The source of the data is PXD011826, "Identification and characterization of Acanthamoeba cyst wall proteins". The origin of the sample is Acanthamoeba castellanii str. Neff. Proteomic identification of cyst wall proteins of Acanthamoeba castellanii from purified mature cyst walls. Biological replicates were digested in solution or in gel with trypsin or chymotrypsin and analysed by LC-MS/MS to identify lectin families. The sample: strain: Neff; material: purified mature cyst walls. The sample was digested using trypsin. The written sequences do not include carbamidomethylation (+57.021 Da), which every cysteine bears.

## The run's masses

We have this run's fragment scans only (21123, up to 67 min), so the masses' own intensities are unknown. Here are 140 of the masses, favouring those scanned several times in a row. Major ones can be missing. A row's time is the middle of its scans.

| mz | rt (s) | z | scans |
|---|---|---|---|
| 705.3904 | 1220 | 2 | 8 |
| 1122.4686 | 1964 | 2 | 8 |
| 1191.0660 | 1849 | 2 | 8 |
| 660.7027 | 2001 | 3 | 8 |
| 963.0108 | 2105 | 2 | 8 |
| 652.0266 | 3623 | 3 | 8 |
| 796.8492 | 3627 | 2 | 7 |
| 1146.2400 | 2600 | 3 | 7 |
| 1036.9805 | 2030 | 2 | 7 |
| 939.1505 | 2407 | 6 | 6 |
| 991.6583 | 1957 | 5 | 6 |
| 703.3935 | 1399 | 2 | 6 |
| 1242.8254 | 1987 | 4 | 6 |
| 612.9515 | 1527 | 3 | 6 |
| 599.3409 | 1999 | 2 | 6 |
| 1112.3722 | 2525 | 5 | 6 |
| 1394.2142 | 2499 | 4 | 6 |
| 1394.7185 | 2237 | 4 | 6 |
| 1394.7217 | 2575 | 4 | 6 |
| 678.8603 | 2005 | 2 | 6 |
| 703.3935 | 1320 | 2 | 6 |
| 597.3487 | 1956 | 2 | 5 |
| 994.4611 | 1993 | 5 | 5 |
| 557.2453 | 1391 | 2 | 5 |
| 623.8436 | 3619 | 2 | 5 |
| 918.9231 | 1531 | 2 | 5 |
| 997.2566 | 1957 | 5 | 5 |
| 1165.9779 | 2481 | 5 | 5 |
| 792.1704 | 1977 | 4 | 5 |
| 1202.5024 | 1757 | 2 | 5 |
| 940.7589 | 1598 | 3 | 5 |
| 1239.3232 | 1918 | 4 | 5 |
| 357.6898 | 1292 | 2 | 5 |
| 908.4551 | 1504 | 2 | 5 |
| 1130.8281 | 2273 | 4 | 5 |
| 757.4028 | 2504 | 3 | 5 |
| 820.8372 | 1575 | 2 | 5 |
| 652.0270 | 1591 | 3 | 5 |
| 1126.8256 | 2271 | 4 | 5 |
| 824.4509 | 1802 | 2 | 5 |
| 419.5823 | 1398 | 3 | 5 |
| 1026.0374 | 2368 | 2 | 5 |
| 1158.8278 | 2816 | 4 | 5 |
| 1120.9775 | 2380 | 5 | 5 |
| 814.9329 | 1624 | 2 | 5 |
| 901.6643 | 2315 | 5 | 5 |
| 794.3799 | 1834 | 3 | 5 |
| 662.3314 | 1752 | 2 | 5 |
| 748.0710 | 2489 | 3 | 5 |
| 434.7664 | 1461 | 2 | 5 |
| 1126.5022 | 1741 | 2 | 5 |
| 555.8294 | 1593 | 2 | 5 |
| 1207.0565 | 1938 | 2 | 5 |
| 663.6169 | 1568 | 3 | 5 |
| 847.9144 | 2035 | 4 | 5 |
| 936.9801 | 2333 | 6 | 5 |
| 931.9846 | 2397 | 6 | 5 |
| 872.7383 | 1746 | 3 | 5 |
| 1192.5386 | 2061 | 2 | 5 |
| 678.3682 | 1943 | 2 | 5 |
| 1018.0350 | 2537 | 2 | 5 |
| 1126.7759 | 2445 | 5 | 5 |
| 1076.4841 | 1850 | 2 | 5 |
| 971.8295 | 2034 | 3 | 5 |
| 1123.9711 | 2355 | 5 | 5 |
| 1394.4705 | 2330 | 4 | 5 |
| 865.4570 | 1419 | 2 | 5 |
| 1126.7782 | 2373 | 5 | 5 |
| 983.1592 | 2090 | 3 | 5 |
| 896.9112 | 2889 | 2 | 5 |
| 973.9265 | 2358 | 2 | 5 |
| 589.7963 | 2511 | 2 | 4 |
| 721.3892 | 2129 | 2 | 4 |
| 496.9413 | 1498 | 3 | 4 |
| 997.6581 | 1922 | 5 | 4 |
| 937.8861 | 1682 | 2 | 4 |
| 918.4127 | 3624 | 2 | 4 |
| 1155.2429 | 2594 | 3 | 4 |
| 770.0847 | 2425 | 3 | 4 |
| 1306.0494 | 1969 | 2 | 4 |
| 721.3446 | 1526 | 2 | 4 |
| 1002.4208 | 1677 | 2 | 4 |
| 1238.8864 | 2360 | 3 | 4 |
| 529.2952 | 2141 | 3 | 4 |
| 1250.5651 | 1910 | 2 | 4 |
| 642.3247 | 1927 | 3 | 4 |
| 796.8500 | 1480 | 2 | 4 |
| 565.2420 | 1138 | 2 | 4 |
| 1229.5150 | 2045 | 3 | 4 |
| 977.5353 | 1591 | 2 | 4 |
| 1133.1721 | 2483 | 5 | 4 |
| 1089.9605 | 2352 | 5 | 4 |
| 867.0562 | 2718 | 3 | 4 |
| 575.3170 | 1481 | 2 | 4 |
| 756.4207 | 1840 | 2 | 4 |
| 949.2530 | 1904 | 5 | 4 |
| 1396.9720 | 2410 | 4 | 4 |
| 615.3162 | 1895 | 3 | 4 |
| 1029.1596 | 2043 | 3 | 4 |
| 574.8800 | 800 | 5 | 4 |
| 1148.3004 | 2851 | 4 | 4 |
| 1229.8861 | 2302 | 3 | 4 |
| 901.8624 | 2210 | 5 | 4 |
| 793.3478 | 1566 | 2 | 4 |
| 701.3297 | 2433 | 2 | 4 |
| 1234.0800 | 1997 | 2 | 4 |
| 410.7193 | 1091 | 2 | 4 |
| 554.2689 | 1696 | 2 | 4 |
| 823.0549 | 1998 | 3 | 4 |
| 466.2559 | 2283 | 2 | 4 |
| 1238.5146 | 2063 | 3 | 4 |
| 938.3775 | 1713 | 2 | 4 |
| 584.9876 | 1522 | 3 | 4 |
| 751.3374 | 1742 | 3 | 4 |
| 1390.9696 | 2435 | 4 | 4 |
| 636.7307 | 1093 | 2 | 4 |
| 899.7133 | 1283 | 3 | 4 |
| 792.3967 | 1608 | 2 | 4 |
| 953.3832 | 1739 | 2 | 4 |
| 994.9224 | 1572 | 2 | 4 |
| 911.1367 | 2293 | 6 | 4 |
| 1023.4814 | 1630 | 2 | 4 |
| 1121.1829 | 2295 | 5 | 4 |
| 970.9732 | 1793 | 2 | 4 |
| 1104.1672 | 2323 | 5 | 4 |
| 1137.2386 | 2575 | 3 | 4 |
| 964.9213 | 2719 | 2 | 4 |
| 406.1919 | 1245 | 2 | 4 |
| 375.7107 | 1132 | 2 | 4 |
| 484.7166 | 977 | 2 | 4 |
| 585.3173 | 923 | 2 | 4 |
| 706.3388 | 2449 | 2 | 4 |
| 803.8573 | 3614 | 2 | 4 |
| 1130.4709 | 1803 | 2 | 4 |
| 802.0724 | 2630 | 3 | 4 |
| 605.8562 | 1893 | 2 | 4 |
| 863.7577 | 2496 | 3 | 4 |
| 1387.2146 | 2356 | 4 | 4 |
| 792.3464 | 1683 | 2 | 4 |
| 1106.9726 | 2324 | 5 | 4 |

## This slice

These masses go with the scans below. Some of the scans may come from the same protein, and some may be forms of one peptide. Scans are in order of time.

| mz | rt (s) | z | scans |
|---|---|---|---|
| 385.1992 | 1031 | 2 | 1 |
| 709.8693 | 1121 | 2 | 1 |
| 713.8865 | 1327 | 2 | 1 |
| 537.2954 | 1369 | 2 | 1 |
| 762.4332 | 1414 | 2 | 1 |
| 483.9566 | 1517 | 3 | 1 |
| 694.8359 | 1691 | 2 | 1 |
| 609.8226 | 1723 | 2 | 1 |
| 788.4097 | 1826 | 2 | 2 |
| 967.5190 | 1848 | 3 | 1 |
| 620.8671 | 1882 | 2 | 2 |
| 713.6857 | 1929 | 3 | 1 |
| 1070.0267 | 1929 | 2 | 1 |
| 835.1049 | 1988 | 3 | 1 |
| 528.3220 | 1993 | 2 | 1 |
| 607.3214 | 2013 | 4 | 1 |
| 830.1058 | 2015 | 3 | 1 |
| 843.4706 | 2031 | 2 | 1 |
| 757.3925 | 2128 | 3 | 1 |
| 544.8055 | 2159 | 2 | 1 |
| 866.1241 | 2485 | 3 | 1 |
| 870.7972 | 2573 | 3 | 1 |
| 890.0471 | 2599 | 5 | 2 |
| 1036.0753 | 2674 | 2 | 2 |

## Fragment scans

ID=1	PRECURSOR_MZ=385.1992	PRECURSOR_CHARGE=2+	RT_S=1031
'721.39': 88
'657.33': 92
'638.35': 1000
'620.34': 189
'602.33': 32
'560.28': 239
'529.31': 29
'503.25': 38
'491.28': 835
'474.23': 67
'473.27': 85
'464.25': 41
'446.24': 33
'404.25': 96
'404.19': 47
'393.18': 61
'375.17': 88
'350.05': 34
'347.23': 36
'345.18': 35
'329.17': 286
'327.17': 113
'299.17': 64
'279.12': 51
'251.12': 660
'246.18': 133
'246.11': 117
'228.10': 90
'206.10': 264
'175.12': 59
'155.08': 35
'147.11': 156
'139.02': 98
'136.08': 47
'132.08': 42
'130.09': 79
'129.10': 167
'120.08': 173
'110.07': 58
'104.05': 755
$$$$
Assignment: MFSGTVK (99%)
Protein: HAM1-like N-terminal domain-containing protein (ACA1_113500, L8H497)
Assignments:
ion	m/z
immonium M	104.05
immonium F	120.08
y1-H2O	129.10
y1-NH3	130.09
y1	147.11
SGT-H2O internal	228.10
SGT internal	246.11
y2	246.18
a2	251.12
b2	279.12
SGTV internal	345.18
y3	347.23
FSGT internal	393.18
y4	404.25
y5-H2O	473.27
y5	491.28
y6-H2O	620.34
y6	638.35

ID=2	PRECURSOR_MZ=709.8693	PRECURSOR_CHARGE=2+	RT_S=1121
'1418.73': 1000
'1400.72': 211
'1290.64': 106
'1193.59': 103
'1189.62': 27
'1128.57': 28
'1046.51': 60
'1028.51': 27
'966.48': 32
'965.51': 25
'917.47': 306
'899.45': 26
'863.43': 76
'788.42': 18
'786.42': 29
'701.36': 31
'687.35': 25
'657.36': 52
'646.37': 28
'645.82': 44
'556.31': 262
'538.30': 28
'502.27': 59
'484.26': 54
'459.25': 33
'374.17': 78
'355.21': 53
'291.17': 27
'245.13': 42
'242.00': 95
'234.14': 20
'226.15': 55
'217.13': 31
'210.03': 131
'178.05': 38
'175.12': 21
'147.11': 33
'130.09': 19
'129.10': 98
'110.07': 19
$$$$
Assignment: KPFEPYTPPAGSK (99%)
Protein: 26S proteasome AAAATPase subunit RPT2a, putative (ACA1_365720, L8GLT4)
Assignments:
ion	m/z
y1-H2O	129.10
y1-NH3	130.09
y1	147.11
PF-CO internal	217.13
b2	226.15
y2	234.14
PF internal	245.13
y3	291.17
b3-H2O	355.21
PFE internal	374.17
b4-H2O	484.26
b4	502.27
y6-H2O	538.30
y6	556.31
y12^2+	645.82
y7	657.36
b7	863.43
y9	917.47
y10-H2O	1028.51
y10	1046.51
b10	1128.57
y11	1193.59
y12	1290.64
parent	1418.73

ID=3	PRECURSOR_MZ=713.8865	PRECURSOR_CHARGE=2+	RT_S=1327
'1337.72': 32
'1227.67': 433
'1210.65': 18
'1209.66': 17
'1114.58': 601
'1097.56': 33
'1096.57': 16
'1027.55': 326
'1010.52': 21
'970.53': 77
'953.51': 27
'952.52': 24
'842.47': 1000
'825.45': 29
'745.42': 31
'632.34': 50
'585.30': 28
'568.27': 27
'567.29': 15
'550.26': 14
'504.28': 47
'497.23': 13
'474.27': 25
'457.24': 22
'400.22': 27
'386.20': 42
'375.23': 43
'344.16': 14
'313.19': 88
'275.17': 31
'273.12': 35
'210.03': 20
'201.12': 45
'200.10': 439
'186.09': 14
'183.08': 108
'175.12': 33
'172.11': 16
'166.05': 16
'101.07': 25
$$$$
Assignment: AQLSGQPLQESIR (99%)
Protein: HAM1-like N-terminal domain-containing protein (ACA1_113500, L8H497)
Assignments:
ion	m/z
a2	172.11
y1	175.12
b2-NH3	183.08
GQ internal	186.09
b2	200.10
LS internal	201.12
SGQ internal	273.12
b3	313.19
y3	375.23
QLSG internal	386.20
b4	400.22
b5	457.24
y4	504.28
b6-H2O	567.29
b6-NH3	568.27
b6	585.30
y5	632.34
y6	745.42
y7-NH3	825.45
y7	842.47
y8-H2O	952.52
y8-NH3	953.51
y8	970.53
y9-NH3	1010.52
y9	1027.55
y10-H2O	1096.57
y10-NH3	1097.56
y10	1114.58
y11-H2O	1209.66
y11-NH3	1210.65
y11	1227.67
y12-H2O	1337.72

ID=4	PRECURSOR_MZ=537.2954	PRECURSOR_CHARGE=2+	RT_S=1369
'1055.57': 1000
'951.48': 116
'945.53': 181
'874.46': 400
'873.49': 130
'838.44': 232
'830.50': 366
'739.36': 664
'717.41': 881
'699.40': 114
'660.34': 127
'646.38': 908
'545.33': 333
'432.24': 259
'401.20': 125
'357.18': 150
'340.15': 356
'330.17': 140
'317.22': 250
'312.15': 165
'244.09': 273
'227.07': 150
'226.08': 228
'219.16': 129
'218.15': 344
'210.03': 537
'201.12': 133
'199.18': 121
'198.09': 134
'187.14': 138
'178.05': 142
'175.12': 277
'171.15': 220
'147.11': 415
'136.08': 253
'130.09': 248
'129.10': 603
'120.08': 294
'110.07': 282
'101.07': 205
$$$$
Assignment: QDLATLDVAK (99%)
Protein: protein-synthesizing GTPase (ACA1_385380, L8H955)
Assignments:
ion	m/z
a1	101.07
y1-H2O	129.10
y1-NH3	130.09
y1	147.11
y2-NH3	201.12
y2	218.15
b2-H2O	226.08
b2-NH3	227.07
b2	244.09
TLD-H2O internal	312.15
y3	317.22
TLD internal	330.17
b3-NH3	340.15
b3	357.18
DLAT internal	401.20
y4	432.24
y5	545.33
y6	646.38
y7-H2O	699.40
y7	717.41
b7-H2O	739.36
y8	830.50
b8-H2O	838.44
y9	945.53

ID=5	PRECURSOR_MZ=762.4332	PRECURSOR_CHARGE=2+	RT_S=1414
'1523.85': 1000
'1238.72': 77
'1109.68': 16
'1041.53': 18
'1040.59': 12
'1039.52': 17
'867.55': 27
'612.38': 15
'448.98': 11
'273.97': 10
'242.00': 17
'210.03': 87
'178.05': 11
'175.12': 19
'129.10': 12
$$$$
Assignment: IGDEIEVRPGIVAR (90%)
Protein: protein-synthesizing GTPase (ACA1_385380, L8H955)
Assignments:
ion	m/z
y1	175.12
y6	612.38
y8	867.55
y10	1109.68
y11	1238.72
parent	1523.85

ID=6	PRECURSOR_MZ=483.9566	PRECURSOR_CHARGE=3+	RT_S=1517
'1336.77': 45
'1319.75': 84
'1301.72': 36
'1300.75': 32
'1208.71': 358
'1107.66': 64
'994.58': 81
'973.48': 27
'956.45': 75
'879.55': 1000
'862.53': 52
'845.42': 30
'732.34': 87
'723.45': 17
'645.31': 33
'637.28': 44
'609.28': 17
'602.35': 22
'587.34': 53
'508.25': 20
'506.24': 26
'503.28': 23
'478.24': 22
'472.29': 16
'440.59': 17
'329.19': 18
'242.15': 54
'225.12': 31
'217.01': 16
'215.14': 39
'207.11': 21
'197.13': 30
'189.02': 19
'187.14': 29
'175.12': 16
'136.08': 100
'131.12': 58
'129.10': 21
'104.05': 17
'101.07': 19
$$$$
Assignment: IQTLDPALIRPGR (99%)
Protein: 26S proteasome AAAATPase subunit RPT2a, putative (ACA1_365720, L8GLT4)
Assignments:
ion	m/z
immonium Q	101.07
y1	175.12
TL-CO internal	187.14
TL-H2O internal	197.13
TL internal	215.14
b2-NH3	225.12
b2	242.15
y3	329.19
y8-NH3	862.53
y8	879.55
y9	994.58
y10	1107.66
y11	1208.71
y12-NH3	1319.75
y12	1336.77

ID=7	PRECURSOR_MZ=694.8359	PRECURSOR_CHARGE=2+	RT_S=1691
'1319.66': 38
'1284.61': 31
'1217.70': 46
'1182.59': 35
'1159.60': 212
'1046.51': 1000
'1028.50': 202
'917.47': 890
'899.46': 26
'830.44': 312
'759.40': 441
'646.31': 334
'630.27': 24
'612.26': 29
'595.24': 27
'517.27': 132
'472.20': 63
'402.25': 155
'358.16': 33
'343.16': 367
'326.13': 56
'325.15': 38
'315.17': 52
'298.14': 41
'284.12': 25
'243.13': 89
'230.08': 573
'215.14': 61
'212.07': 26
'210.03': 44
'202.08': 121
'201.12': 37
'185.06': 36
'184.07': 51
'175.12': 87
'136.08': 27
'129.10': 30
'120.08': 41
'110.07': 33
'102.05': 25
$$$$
Assignment: NDIESAIEDNIR (99%)
Protein: HAM1-like N-terminal domain-containing protein (ACA1_113500, L8H497)
Assignments:
ion	m/z
immonium E	102.05
y1	175.12
a2	202.08
b2-H2O	212.07
IE-CO internal	215.14
b2	230.08
IE internal	243.13
a3	315.17
b3-H2O	325.15
b3-NH3	326.13
b3	343.16
DIE internal	358.16
y3	402.25
b4	472.20
y4	517.27
b6-H2O	612.26
b6	630.27
y5	646.31
y6	759.40
y7	830.44
y8-H2O	899.46
y8	917.47
y9-H2O	1028.50
y9	1046.51
y10	1159.60

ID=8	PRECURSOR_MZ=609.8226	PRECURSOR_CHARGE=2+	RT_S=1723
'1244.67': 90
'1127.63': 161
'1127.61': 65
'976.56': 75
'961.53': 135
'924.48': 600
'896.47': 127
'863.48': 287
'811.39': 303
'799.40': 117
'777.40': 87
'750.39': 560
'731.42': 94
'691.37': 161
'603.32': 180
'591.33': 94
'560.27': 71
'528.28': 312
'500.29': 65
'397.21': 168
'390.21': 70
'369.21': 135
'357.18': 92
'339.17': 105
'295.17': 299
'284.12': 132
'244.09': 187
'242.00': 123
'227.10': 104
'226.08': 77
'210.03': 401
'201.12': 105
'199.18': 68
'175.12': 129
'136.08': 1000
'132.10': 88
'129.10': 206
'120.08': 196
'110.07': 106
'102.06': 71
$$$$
Assignment: KNEGVPEGLYL (90%)
Protein: 26S proteasome AAAATPase subunit RPT2a, putative (ACA1_365720, L8GLT4)
Assignments:
ion	m/z
immonium E	102.06
y1	132.10
immonium Y	136.08
PEG internal	284.12
y2	295.17
PEGL internal	397.21
a5	500.29
b5	528.28
PEGLY internal	560.27
y6	691.37
b8	811.39
b9	924.48

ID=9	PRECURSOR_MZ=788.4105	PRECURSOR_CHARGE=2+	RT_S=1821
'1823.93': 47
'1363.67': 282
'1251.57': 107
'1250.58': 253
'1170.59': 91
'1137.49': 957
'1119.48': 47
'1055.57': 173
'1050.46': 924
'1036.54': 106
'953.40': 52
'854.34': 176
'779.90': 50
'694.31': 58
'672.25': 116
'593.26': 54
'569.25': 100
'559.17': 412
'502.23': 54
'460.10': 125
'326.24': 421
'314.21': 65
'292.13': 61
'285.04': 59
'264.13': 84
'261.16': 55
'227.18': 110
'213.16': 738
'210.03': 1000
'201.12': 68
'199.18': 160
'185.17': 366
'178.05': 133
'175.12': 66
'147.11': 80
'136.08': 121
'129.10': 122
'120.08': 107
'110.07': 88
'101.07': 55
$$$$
Assignment: IVLISPVCTMEGEK (99%)
Protein: protein-synthesizing GTPase (ACA1_385380, L8H955)
Assignments:
ion	m/z
y1-H2O	129.10
y1	147.11
a2	185.17
LI-CO internal	199.18
IS internal	201.12
b2	213.16
LI internal	227.18
LIS internal	314.21
b3	326.24
y10^2+	569.25
y5	593.26
y6	694.31
parent-NH3^2+	779.90
y7	854.34
y8	953.40
y9	1050.46
y10-H2O	1119.48
y10	1137.49
y11	1250.58
y12	1363.67

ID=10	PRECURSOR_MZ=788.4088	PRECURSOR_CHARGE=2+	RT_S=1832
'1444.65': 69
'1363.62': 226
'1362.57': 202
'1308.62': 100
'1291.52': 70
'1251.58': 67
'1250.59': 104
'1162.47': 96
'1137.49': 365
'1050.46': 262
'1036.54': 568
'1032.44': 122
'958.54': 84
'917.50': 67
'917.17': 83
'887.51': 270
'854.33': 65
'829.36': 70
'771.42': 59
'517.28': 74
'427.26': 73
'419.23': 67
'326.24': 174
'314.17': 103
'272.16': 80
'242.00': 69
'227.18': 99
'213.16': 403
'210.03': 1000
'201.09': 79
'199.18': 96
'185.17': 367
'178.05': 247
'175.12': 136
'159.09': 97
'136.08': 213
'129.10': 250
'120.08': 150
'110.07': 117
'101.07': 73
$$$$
The same precursor as scan 9 and at about the same time. Recurring here: that scan's b2, b3, y7, y9 and y10.
Assignment: IVLISPVCTMEGEK (90%)
Protein: protein-synthesizing GTPase (ACA1_385380, L8H955)
Assignments:
ion	m/z
y1-H2O	129.10
a2	185.17
b2	213.16
b3	326.24
y7	854.33
y9	1050.46
y10	1137.49

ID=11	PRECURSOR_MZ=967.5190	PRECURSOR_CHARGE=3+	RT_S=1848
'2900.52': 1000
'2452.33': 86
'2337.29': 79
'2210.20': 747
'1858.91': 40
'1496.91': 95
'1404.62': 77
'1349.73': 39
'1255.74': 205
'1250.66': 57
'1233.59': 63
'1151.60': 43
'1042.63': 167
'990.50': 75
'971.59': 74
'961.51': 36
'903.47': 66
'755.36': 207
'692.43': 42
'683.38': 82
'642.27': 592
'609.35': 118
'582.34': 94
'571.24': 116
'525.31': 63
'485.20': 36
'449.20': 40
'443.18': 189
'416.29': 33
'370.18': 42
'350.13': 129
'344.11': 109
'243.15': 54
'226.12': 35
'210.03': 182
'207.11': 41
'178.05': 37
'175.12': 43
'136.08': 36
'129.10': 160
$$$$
Assignment: SFDVNKPGTEVDDLKGGVAGGSIIQGVLK (90%)
Protein: protein-synthesizing GTPase (ACA1_385380, L8H955)
Assignments:
ion	m/z
y1-H2O	129.10
a2	207.11
KGG internal	243.15
b3	350.13
y4	416.29
b4	449.20
y15^2+	692.43
parent-H2O^3+	961.51
y10	971.59
y11	1042.63
y14	1255.74
b13	1404.62
y16	1496.91
b18	1858.91
y23	2210.20
y25	2452.33
parent	2900.52

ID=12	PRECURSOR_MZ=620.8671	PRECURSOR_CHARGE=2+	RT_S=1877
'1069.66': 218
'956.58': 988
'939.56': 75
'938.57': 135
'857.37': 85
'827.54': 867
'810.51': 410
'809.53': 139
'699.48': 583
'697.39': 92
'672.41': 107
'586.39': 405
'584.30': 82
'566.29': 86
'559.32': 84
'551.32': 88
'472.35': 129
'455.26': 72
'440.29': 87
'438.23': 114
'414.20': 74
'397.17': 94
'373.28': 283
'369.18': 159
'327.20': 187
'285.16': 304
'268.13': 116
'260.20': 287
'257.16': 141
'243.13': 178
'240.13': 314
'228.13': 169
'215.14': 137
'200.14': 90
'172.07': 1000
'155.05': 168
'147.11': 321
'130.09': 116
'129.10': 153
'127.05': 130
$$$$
Assignment: not identified

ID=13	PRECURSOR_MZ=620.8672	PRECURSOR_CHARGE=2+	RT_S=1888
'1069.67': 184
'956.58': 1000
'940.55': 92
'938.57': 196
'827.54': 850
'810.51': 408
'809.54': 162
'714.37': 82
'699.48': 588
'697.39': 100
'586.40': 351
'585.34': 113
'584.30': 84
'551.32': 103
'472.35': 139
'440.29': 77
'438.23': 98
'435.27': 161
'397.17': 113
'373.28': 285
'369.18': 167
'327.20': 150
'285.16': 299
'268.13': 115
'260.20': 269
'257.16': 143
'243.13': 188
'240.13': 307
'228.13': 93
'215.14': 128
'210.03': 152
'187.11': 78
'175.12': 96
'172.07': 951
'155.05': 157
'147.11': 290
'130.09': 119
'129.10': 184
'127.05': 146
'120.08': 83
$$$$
Assignment: unidentified

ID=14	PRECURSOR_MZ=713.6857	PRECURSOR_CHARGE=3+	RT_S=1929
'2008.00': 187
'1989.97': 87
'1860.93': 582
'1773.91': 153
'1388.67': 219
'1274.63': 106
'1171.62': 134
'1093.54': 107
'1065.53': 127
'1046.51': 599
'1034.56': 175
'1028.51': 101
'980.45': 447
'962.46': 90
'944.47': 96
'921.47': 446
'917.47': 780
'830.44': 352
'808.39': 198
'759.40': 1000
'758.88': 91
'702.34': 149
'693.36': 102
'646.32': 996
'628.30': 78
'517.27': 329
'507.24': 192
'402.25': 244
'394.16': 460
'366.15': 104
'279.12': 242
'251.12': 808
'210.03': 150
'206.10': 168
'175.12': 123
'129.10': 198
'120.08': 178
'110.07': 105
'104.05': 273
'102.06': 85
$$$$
Against scan 7, the neutral mass is about 750.38 Da heavier. Recurring here: that scan's y1, y3, y4, y5, y6, y7, y8 and y9. Moved by the same mass: scan 7's b2 to 980.45 (b9 here), b3 to 1093.54 (b10 here).
Assignment: MFSGTVKNDIESAIEDNIR (99%)
Protein: HAM1-like N-terminal domain-containing protein (ACA1_113500, L8H497)
Assignments:
ion	m/z
immonium E	102.06
immonium M	104.05
immonium F	120.08
y1	175.12
a2	251.12
b2	279.12
y3	402.25
y4	517.27
y5-H2O	628.30
y5	646.32
y13^2+	758.88
y6	759.40
y7	830.44
y8	917.47
b9	980.45
y9-H2O	1028.51
y9	1046.51
b10	1093.54
y11	1274.63
y12	1388.67
y16	1773.91
y17	1860.93
y18	2008.00

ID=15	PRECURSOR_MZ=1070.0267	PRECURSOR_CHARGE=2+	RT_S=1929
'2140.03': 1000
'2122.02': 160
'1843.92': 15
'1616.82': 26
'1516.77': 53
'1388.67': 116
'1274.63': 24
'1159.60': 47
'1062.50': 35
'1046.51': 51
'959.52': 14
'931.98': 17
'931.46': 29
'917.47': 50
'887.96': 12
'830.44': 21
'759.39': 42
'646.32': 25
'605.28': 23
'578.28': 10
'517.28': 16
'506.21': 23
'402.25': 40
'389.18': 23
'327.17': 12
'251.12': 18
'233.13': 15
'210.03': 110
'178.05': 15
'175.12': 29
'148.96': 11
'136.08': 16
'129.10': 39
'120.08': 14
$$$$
The same neutral mass as scan 14, in a different charge state and at about the same time. Recurring here: that scan's y4, y5, y6, y7, y8, y9, y11 and y12.
Assignment: MFSGTVKNDIESAIEDNIR (99%)
Protein: HAM1-like N-terminal domain-containing protein (ACA1_113500, L8H497)
Assignments:
ion	m/z
immonium F	120.08
y1	175.12
a2	251.12
y3	402.25
b5-H2O	506.21
y4	517.28
b6-H2O	605.28
y5	646.32
y6	759.39
y7	830.44
y8	917.47
y9	1046.51
y10	1159.60
y11	1274.63
y12	1388.67
y13	1516.77
y17-NH3	1843.92

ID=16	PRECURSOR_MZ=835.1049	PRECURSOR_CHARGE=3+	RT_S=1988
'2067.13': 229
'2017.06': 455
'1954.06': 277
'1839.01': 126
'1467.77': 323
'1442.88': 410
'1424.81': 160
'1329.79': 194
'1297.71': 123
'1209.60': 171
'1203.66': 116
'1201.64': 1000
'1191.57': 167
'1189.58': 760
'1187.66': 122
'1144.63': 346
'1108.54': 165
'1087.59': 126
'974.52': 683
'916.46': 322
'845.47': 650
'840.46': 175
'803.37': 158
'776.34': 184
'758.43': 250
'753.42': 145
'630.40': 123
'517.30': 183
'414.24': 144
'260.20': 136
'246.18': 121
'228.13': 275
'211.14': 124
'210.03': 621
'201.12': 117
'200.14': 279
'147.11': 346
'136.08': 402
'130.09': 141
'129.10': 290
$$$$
Assignment: VDKAPLESYADIGGLESQIQEIK (99%)
Protein: 26S proteasome AAAATPase subunit RPT2a, putative (ACA1_365720, L8GLT4)
Assignments:
ion	m/z
y1-H2O	129.10
y1-NH3	130.09
immonium Y	136.08
y1	147.11
KA internal	200.14
PL internal	211.14
IGG internal	228.13
y2	260.20
b4	414.24
y4	517.30
b7	753.42
y6	758.43
b8	840.46
y7	845.47
y8	974.52
y9	1087.59
y10	1144.63
b11	1189.58
y11	1201.64
y12-NH3	1297.71

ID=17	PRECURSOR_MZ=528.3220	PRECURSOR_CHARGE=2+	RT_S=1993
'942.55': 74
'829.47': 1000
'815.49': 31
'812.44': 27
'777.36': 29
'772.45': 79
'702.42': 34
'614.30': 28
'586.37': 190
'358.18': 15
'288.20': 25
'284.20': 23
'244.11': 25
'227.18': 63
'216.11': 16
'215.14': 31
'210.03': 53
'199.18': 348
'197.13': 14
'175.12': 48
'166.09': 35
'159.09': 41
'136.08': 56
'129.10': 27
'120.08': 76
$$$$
Assignment: LIGWGQILR (99%)
Protein: protein-synthesizing GTPase (ACA1_385380, L8H955)
Assignments:
ion	m/z
immonium W	159.09
y1	175.12
a2	199.18
GW-CO internal	216.11
b2	227.18
GW internal	244.11
b3	284.20
y2	288.20
y5	586.37
y6	772.45
y7-NH3	812.44
y7	829.47
y8	942.55

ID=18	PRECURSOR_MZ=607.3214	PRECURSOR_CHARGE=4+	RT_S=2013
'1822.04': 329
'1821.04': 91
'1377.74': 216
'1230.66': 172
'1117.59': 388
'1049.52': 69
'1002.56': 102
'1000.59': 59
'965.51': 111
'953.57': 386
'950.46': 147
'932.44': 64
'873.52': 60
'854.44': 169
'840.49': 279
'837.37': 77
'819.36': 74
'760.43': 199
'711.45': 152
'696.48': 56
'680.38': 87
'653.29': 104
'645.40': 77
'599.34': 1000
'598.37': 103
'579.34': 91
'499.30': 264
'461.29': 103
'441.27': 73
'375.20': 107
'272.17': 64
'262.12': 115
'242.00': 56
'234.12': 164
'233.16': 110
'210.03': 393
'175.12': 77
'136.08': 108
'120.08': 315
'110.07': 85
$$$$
Assignment: VAEEHSPSIVFIDEIDAIGTKR (99%)
Protein: 26S proteasome AAAATPase subunit RPT2a, putative (ACA1_365720, L8GLT4)
Assignments:
ion	m/z
immonium H	110.07
immonium F	120.08
y1	175.12
y4	461.29
y6	645.40
b6	653.29
y7	760.43
b8-H2O	819.36
b8	837.37
y8	873.52
b9-H2O	932.44
b9	950.46
y9	1002.56
b10	1049.52
y10	1117.59
y11	1230.66
y12	1377.74

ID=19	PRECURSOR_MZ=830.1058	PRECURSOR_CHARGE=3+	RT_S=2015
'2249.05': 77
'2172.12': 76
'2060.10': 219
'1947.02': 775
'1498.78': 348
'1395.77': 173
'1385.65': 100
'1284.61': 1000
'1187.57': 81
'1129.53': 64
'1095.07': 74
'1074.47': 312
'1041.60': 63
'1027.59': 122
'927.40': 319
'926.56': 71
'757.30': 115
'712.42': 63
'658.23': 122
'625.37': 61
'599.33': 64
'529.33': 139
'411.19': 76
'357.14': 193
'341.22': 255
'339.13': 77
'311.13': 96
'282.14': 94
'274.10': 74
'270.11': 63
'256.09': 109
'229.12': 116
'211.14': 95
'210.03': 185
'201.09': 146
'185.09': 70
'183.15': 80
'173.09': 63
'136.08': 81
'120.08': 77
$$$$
Assignment: EAVELPLTHPELYEEIGINPPK (90%)
Protein: 26S proteasome AAAATPase subunit RPT2a, putative (ACA1_365720, L8GLT4)
Assignments:
ion	m/z
immonium Y	136.08
a2	173.09
b2	201.09
b3-H2O	282.14
y3	341.22
b4-H2O	411.19
y6	625.37
y13	1498.78
y17	1947.02
y18	2060.10
y19-NH3	2172.12

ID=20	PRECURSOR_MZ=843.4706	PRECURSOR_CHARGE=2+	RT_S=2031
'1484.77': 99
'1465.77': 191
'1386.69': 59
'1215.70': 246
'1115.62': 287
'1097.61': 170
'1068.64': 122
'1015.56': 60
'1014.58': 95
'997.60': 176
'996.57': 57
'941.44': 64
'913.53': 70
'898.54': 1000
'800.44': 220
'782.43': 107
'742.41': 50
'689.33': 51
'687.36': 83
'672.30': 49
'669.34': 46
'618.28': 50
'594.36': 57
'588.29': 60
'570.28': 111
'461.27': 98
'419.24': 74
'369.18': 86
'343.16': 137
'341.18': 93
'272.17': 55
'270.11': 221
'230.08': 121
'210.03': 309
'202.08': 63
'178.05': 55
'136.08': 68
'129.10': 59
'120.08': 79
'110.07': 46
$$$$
Assignment: NDLQFAVPGGLIGVGTK (90%)
Protein: protein-synthesizing GTPase (ACA1_385380, L8H955)
Assignments:
ion	m/z
immonium F	120.08
y1-H2O	129.10
a2	202.08
b2	230.08
b3	343.16
y5	461.27
b5	618.28
b6-NH3	672.30
b6	689.33
y10	898.54
y11	997.60
y12	1068.64
y13	1215.70

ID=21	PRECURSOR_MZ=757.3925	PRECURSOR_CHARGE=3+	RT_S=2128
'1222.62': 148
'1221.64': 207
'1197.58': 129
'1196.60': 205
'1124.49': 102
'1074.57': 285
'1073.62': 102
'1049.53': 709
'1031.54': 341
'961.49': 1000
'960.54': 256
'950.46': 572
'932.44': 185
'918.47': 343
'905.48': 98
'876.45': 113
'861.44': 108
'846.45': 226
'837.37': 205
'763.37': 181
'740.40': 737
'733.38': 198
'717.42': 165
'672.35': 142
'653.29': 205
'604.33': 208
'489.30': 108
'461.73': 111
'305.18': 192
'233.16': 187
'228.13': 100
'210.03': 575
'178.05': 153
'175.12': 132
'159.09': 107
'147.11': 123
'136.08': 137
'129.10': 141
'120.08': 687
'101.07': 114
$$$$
Compared with scan 18, the neutral mass is about 156.10 Da lighter. Shared peaks include that scan's b6, b8, b9 and b10. Moved by the same mass: that scan's y4 to 305.18 (y3 here), y6 to 489.30 (y5 here), y7 to 604.33 (y6 here), y8 to 717.42 (y7 here), y9 to 846.45 (y8 here).
Assignment: VAEEHSPSIVFIDEIDAIGTK (99%)
Protein: 26S proteasome AAAATPase subunit RPT2a, putative (ACA1_365720, L8GLT4)
Assignments:
ion	m/z
immonium F	120.08
y1-H2O	129.10
y1	147.11
y3	305.18
y5	489.30
y6	604.33
b6	653.29
y7	717.42
b8	837.37
y8	846.45
b9-H2O	932.44
b9	950.46
y9	961.49
b10	1049.53
y10	1074.57
b11	1196.60
y11	1221.64

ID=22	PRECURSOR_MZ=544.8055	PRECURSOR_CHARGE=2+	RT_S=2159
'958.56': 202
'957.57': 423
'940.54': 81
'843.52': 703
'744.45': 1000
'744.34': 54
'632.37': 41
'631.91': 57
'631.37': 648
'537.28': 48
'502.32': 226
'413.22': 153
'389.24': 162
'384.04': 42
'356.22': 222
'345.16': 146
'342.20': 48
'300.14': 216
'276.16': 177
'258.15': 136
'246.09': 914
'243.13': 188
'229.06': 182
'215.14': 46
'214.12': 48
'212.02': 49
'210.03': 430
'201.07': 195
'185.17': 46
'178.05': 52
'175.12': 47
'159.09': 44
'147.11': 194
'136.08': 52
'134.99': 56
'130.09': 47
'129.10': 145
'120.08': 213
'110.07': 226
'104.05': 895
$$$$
Assignment: MNVLELLEK (99%)
Protein: HEAT repeat domain containing protein (ACA1_266360, L8H2E4)
Assignments:
ion	m/z
immonium M	104.05
y1-H2O	129.10
y1-NH3	130.09
y1	147.11
NV internal	214.12
LE-CO internal	215.14
b2-NH3	229.06
LE internal	243.13
b2	246.09
y2-H2O	258.15
y2	276.16
VLE internal	342.20
b3	345.16
LEL internal	356.22
y3	389.24
y4	502.32
y5	631.37
y6	744.45
y7	843.52
y8-NH3	940.54
y8	957.57

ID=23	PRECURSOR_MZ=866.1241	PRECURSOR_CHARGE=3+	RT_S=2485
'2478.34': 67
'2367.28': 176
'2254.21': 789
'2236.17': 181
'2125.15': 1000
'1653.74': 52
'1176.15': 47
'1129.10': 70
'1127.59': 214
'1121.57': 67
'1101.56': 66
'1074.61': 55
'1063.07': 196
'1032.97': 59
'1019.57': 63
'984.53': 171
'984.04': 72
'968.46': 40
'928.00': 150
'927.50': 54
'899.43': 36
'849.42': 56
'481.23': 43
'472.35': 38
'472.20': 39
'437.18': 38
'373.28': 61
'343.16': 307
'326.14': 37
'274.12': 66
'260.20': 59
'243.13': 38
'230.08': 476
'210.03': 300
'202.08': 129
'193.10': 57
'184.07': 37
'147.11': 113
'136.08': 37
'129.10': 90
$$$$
Relative to scan 7, this peptide measures about 1207.69 Da heavier. The peaks in common include scan 7's b2, b3 and b4. Moved by the same mass: that scan's y8 to 2125.15 (y19 here), y9 to 2254.21 (y20 here), y10 to 2367.28 (y21 here).
Assignment: NDIESAIEDNIRGNLDQLNVLLK (90%)
Protein: HAM1-like N-terminal domain-containing protein (ACA1_113500, L8H497)
Assignments:
ion	m/z
y1-H2O	129.10
y1	147.11
a2	202.08
b2	230.08
IE internal	243.13
y2	260.20
b3-NH3	326.14
b3	343.16
y3	373.28
b4	472.20
y4	472.35
y16^2+	927.50
y17^2+	984.04
y18^2+	1019.57
y19^2+	1063.07
y20^2+	1127.59
y19	2125.15
y20-H2O	2236.17
y20	2254.21
y21	2367.28

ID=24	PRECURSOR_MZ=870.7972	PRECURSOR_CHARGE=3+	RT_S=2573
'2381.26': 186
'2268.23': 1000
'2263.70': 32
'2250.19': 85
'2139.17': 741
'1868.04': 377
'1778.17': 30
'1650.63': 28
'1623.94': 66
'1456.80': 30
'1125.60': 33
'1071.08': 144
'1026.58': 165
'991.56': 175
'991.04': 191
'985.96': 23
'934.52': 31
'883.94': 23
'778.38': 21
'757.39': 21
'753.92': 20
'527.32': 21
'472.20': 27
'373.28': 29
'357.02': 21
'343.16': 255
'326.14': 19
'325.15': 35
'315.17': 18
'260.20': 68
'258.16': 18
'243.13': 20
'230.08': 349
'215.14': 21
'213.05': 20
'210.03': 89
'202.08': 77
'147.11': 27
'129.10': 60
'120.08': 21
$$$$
Assignment: NDIESAIEDNIR(+14.02)GNLDQLNVLLK (40%); NDIESAIEDNIRGNLD(+14.02)QLNVLLK (20%); NDIESAIED(+14.02)NIRGNLDQLNVLLK (15%); NDIESAIE(+14.02)DNIRGNLDQLNVLLK (10%)
Too few site-determining ions to place the modification firmly.
Protein: HAM1-like N-terminal domain-containing protein (ACA1_113500, L8H497)
Assignments for the first candidate:
ion	m/z
y1-H2O	129.10
y1	147.11
a2	202.08
b2-NH3	213.05
IE-CO internal	215.14
b2	230.08
IE internal	243.13
y2	260.20
a3	315.17
b3-H2O	325.15
b3-NH3	326.14
b3	343.16
y3	373.28
b4	472.20
b14^2+	778.38
y16^2+	934.52
y17^2+	991.04
y18^2+	1026.58
y20-H2O^2+	1125.60
y14	1623.94
y16	1868.04
y19	2139.17
y20-H2O	2250.19
y20	2268.23
y21	2381.26

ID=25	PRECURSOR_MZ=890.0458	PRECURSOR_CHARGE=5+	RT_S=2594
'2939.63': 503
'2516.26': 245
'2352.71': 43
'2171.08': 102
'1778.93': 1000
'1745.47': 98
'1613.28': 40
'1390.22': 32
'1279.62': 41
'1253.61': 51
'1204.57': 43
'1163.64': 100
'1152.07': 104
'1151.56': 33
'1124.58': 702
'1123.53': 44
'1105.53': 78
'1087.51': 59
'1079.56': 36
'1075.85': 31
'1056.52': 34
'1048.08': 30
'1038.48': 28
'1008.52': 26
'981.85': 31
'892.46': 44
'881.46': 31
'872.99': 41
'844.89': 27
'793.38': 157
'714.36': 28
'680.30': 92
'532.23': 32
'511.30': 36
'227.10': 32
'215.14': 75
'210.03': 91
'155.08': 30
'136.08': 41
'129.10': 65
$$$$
Assignment: IDENHAIVGSSVGPEYYVTIMSFVDKDLLEPGCSVLLHNK (90%)
Protein: 26S proteasome AAAATPase subunit RPT2a, putative (ACA1_365720, L8GLT4)
Assignments:
ion	m/z
y1-H2O	129.10
immonium Y	136.08
GP internal	155.08
PE internal	227.10
y4	511.30
b6	680.30
b7	793.38
b8	892.46
y27^3+	1056.52
b11-H2O	1105.53
b11	1123.53
y10	1124.58
y20^2+	1151.56
b12-H2O	1204.57
y11	1253.61
b13	1279.62
y19	2171.08
y22	2516.26

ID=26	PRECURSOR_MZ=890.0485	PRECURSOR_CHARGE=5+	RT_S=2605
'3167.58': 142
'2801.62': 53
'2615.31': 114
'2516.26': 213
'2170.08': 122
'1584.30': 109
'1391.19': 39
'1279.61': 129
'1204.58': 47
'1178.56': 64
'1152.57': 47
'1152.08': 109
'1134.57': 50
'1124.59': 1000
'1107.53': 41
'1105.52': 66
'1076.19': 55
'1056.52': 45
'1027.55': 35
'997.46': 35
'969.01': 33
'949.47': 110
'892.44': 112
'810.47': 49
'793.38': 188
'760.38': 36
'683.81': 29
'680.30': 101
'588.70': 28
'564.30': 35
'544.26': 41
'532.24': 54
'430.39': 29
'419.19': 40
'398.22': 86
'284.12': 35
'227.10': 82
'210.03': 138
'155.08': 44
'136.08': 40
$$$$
The same precursor as scan 25 and at about the same time. The peaks in common include that scan's b6, b7, b8, b13, y10, y22 and y27^3+.
Assignment: IDENHAIVGSSVGPEYYVTIMSFVDKDLLEPGCSVLLHNK (90%)
Protein: 26S proteasome AAAATPase subunit RPT2a, putative (ACA1_365720, L8GLT4)
Assignments:
ion	m/z
immonium Y	136.08
GP internal	155.08
PE internal	227.10
GPE internal	284.12
y3	398.22
b6	680.30
b7	793.38
y7	810.47
b8	892.44
b9	949.47
y17^2+	969.01
y9	1027.55
y27^3+	1056.52
b11-H2O	1105.52
y10	1124.59
b12-H2O	1204.58
b13	1279.61
y27^2+	1584.30
y22	2516.26
y23	2615.31
y27	3167.58

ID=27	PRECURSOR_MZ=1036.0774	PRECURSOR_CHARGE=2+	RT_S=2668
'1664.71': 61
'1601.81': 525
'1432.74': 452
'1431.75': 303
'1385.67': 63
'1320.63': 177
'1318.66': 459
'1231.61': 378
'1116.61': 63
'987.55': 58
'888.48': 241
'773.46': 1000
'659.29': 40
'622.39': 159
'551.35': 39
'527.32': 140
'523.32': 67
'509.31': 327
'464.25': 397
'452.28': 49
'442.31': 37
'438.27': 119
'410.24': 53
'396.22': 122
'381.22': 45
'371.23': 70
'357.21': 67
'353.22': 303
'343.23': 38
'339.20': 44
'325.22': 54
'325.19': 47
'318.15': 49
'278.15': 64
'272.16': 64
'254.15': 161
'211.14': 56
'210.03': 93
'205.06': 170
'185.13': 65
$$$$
Assignment: ALSVVGILSDEVDPLVSVMK (90%)
Protein: 26S proteasome AAAATPase subunit RPT2a, putative (ACA1_365720, L8GLT4)
Assignments:
ion	m/z
b2	185.13
PL internal	211.14
b3-H2O	254.15
b3	272.16
y2	278.15
SVM internal	318.15
a4	343.23
b4-H2O	353.22
b4	371.23
b5-H2O	452.28
y4	464.25
b6-H2O	509.31
b6	527.32
b7-H2O	622.39
y7	773.46
y8	888.48
y9	987.55
y10	1116.61
y11	1231.61
y12	1318.66
y13	1431.75

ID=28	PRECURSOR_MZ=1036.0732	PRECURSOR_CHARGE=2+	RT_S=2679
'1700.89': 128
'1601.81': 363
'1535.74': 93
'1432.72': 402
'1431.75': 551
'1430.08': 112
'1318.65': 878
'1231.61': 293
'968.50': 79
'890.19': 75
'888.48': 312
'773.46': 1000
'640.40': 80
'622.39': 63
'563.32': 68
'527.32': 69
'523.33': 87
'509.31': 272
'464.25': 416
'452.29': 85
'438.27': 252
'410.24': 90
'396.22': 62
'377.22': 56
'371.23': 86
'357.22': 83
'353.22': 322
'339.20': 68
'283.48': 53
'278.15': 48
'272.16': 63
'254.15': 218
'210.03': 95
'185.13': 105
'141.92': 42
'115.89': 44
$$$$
Same precursor as scan 27 and at about the same time. Shared peaks include that scan's b6, y2, y4, y7, y8, y11, y12 and y13.
Assignment: ALSVVGILSDEVDPLVSVMK (99%)
Protein: 26S proteasome AAAATPase subunit RPT2a, putative (ACA1_365720, L8GLT4)
Assignments:
ion	m/z
b2	185.13
b3-H2O	254.15
b3	272.16
y2	278.15
b4-H2O	353.22
b4	371.23
y3	377.22
b5-H2O	452.29
y4	464.25
b6-H2O	509.31
b6	527.32
y5	563.32
b7-H2O	622.39
b7	640.40
y7	773.46
y8	888.48
y11	1231.61
y12	1318.65
y13	1431.75
y16	1700.89

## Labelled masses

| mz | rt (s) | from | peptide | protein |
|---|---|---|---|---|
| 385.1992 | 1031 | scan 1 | MFSGTVK | HAM1-like N-terminal domain-containing protein (L8H497) |
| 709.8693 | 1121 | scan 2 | KPFEPYTPPAGSK | 26S proteasome AAAATPase subunit RPT2a, putative (L8GLT4) |
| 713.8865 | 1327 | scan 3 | AQLSGQPLQESIR | HAM1-like N-terminal domain-containing protein (L8H497) |
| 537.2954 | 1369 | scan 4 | QDLATLDVAK | protein-synthesizing GTPase (L8H955) |
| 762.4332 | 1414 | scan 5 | IGDEIEVRPGIVAR | protein-synthesizing GTPase (L8H955) |
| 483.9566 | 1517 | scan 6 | IQTLDPALIRPGR | 26S proteasome AAAATPase subunit RPT2a, putative (L8GLT4) |
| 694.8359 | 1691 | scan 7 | NDIESAIEDNIR | HAM1-like N-terminal domain-containing protein (L8H497) |
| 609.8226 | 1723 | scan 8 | KNEGVPEGLYL | 26S proteasome AAAATPase subunit RPT2a, putative (L8GLT4) |
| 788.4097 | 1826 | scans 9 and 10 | IVLISPVCTMEGEK | protein-synthesizing GTPase (L8H955) |
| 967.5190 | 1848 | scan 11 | SFDVNKPGTEVDDLKGGVAGGSIIQGVLK | protein-synthesizing GTPase (L8H955) |
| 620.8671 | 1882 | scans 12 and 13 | not assigned | - |
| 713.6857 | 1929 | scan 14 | MFSGTVKNDIESAIEDNIR | HAM1-like N-terminal domain-containing protein (L8H497) |
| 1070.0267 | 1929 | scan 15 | MFSGTVKNDIESAIEDNIR | HAM1-like N-terminal domain-containing protein (L8H497) |
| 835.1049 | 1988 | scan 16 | VDKAPLESYADIGGLESQIQEIK | 26S proteasome AAAATPase subunit RPT2a, putative (L8GLT4) |
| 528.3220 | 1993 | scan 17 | LIGWGQILR | protein-synthesizing GTPase (L8H955) |
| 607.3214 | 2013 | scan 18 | VAEEHSPSIVFIDEIDAIGTKR | 26S proteasome AAAATPase subunit RPT2a, putative (L8GLT4) |
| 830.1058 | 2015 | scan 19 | EAVELPLTHPELYEEIGINPPK | 26S proteasome AAAATPase subunit RPT2a, putative (L8GLT4) |
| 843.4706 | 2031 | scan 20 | NDLQFAVPGGLIGVGTK | protein-synthesizing GTPase (L8H955) |
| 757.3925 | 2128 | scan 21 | VAEEHSPSIVFIDEIDAIGTK | 26S proteasome AAAATPase subunit RPT2a, putative (L8GLT4) |
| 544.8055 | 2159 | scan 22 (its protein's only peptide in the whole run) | MNVLELLEK | HEAT repeat domain containing protein (L8H2E4) (rests on one peptide) |
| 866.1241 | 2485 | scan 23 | NDIESAIEDNIRGNLDQLNVLLK | HAM1-like N-terminal domain-containing protein (L8H497) |
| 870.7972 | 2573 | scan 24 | NDIESAIEDNIR(+14.02)GNLDQLNVLLK (site uncertain) | HAM1-like N-terminal domain-containing protein (L8H497) |
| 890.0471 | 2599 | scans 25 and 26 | IDENHAIVGSSVGPEYYVTIMSFVDKDLLEPGCSVLLHNK | 26S proteasome AAAATPase subunit RPT2a, putative (L8GLT4) |
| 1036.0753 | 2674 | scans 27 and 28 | ALSVVGILSDEVDPLVSVMK | 26S proteasome AAAATPase subunit RPT2a, putative (L8GLT4) |

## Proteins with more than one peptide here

- Scans 1, 3, 7, 14, 15, 23 and 24: 5 peptides of HAM1-like N-terminal domain-containing protein (ACA1_113500, L8H497). These scans cover residues 624-653 and 659-671 of its 685 residues.
- Scans 2, 6, 8, 16, 18, 19, 21, 25, 26, 27 and 28: 9 peptides of 26S proteasome AAAATPase subunit RPT2a, putative (ACA1_365720, L8GLT4). These scans cover residues 28-40, 121-225, 278-299, 339-351 and 435-445 of its 445 residues.
- Scans 4, 5, 9, 10, 11, 17 and 20: 6 peptides of protein-synthesizing GTPase (ACA1_385380, L8H955). These scans cover residues 29-38, 272-314, 337-353, 438-451 and 464-472 of its 488 residues.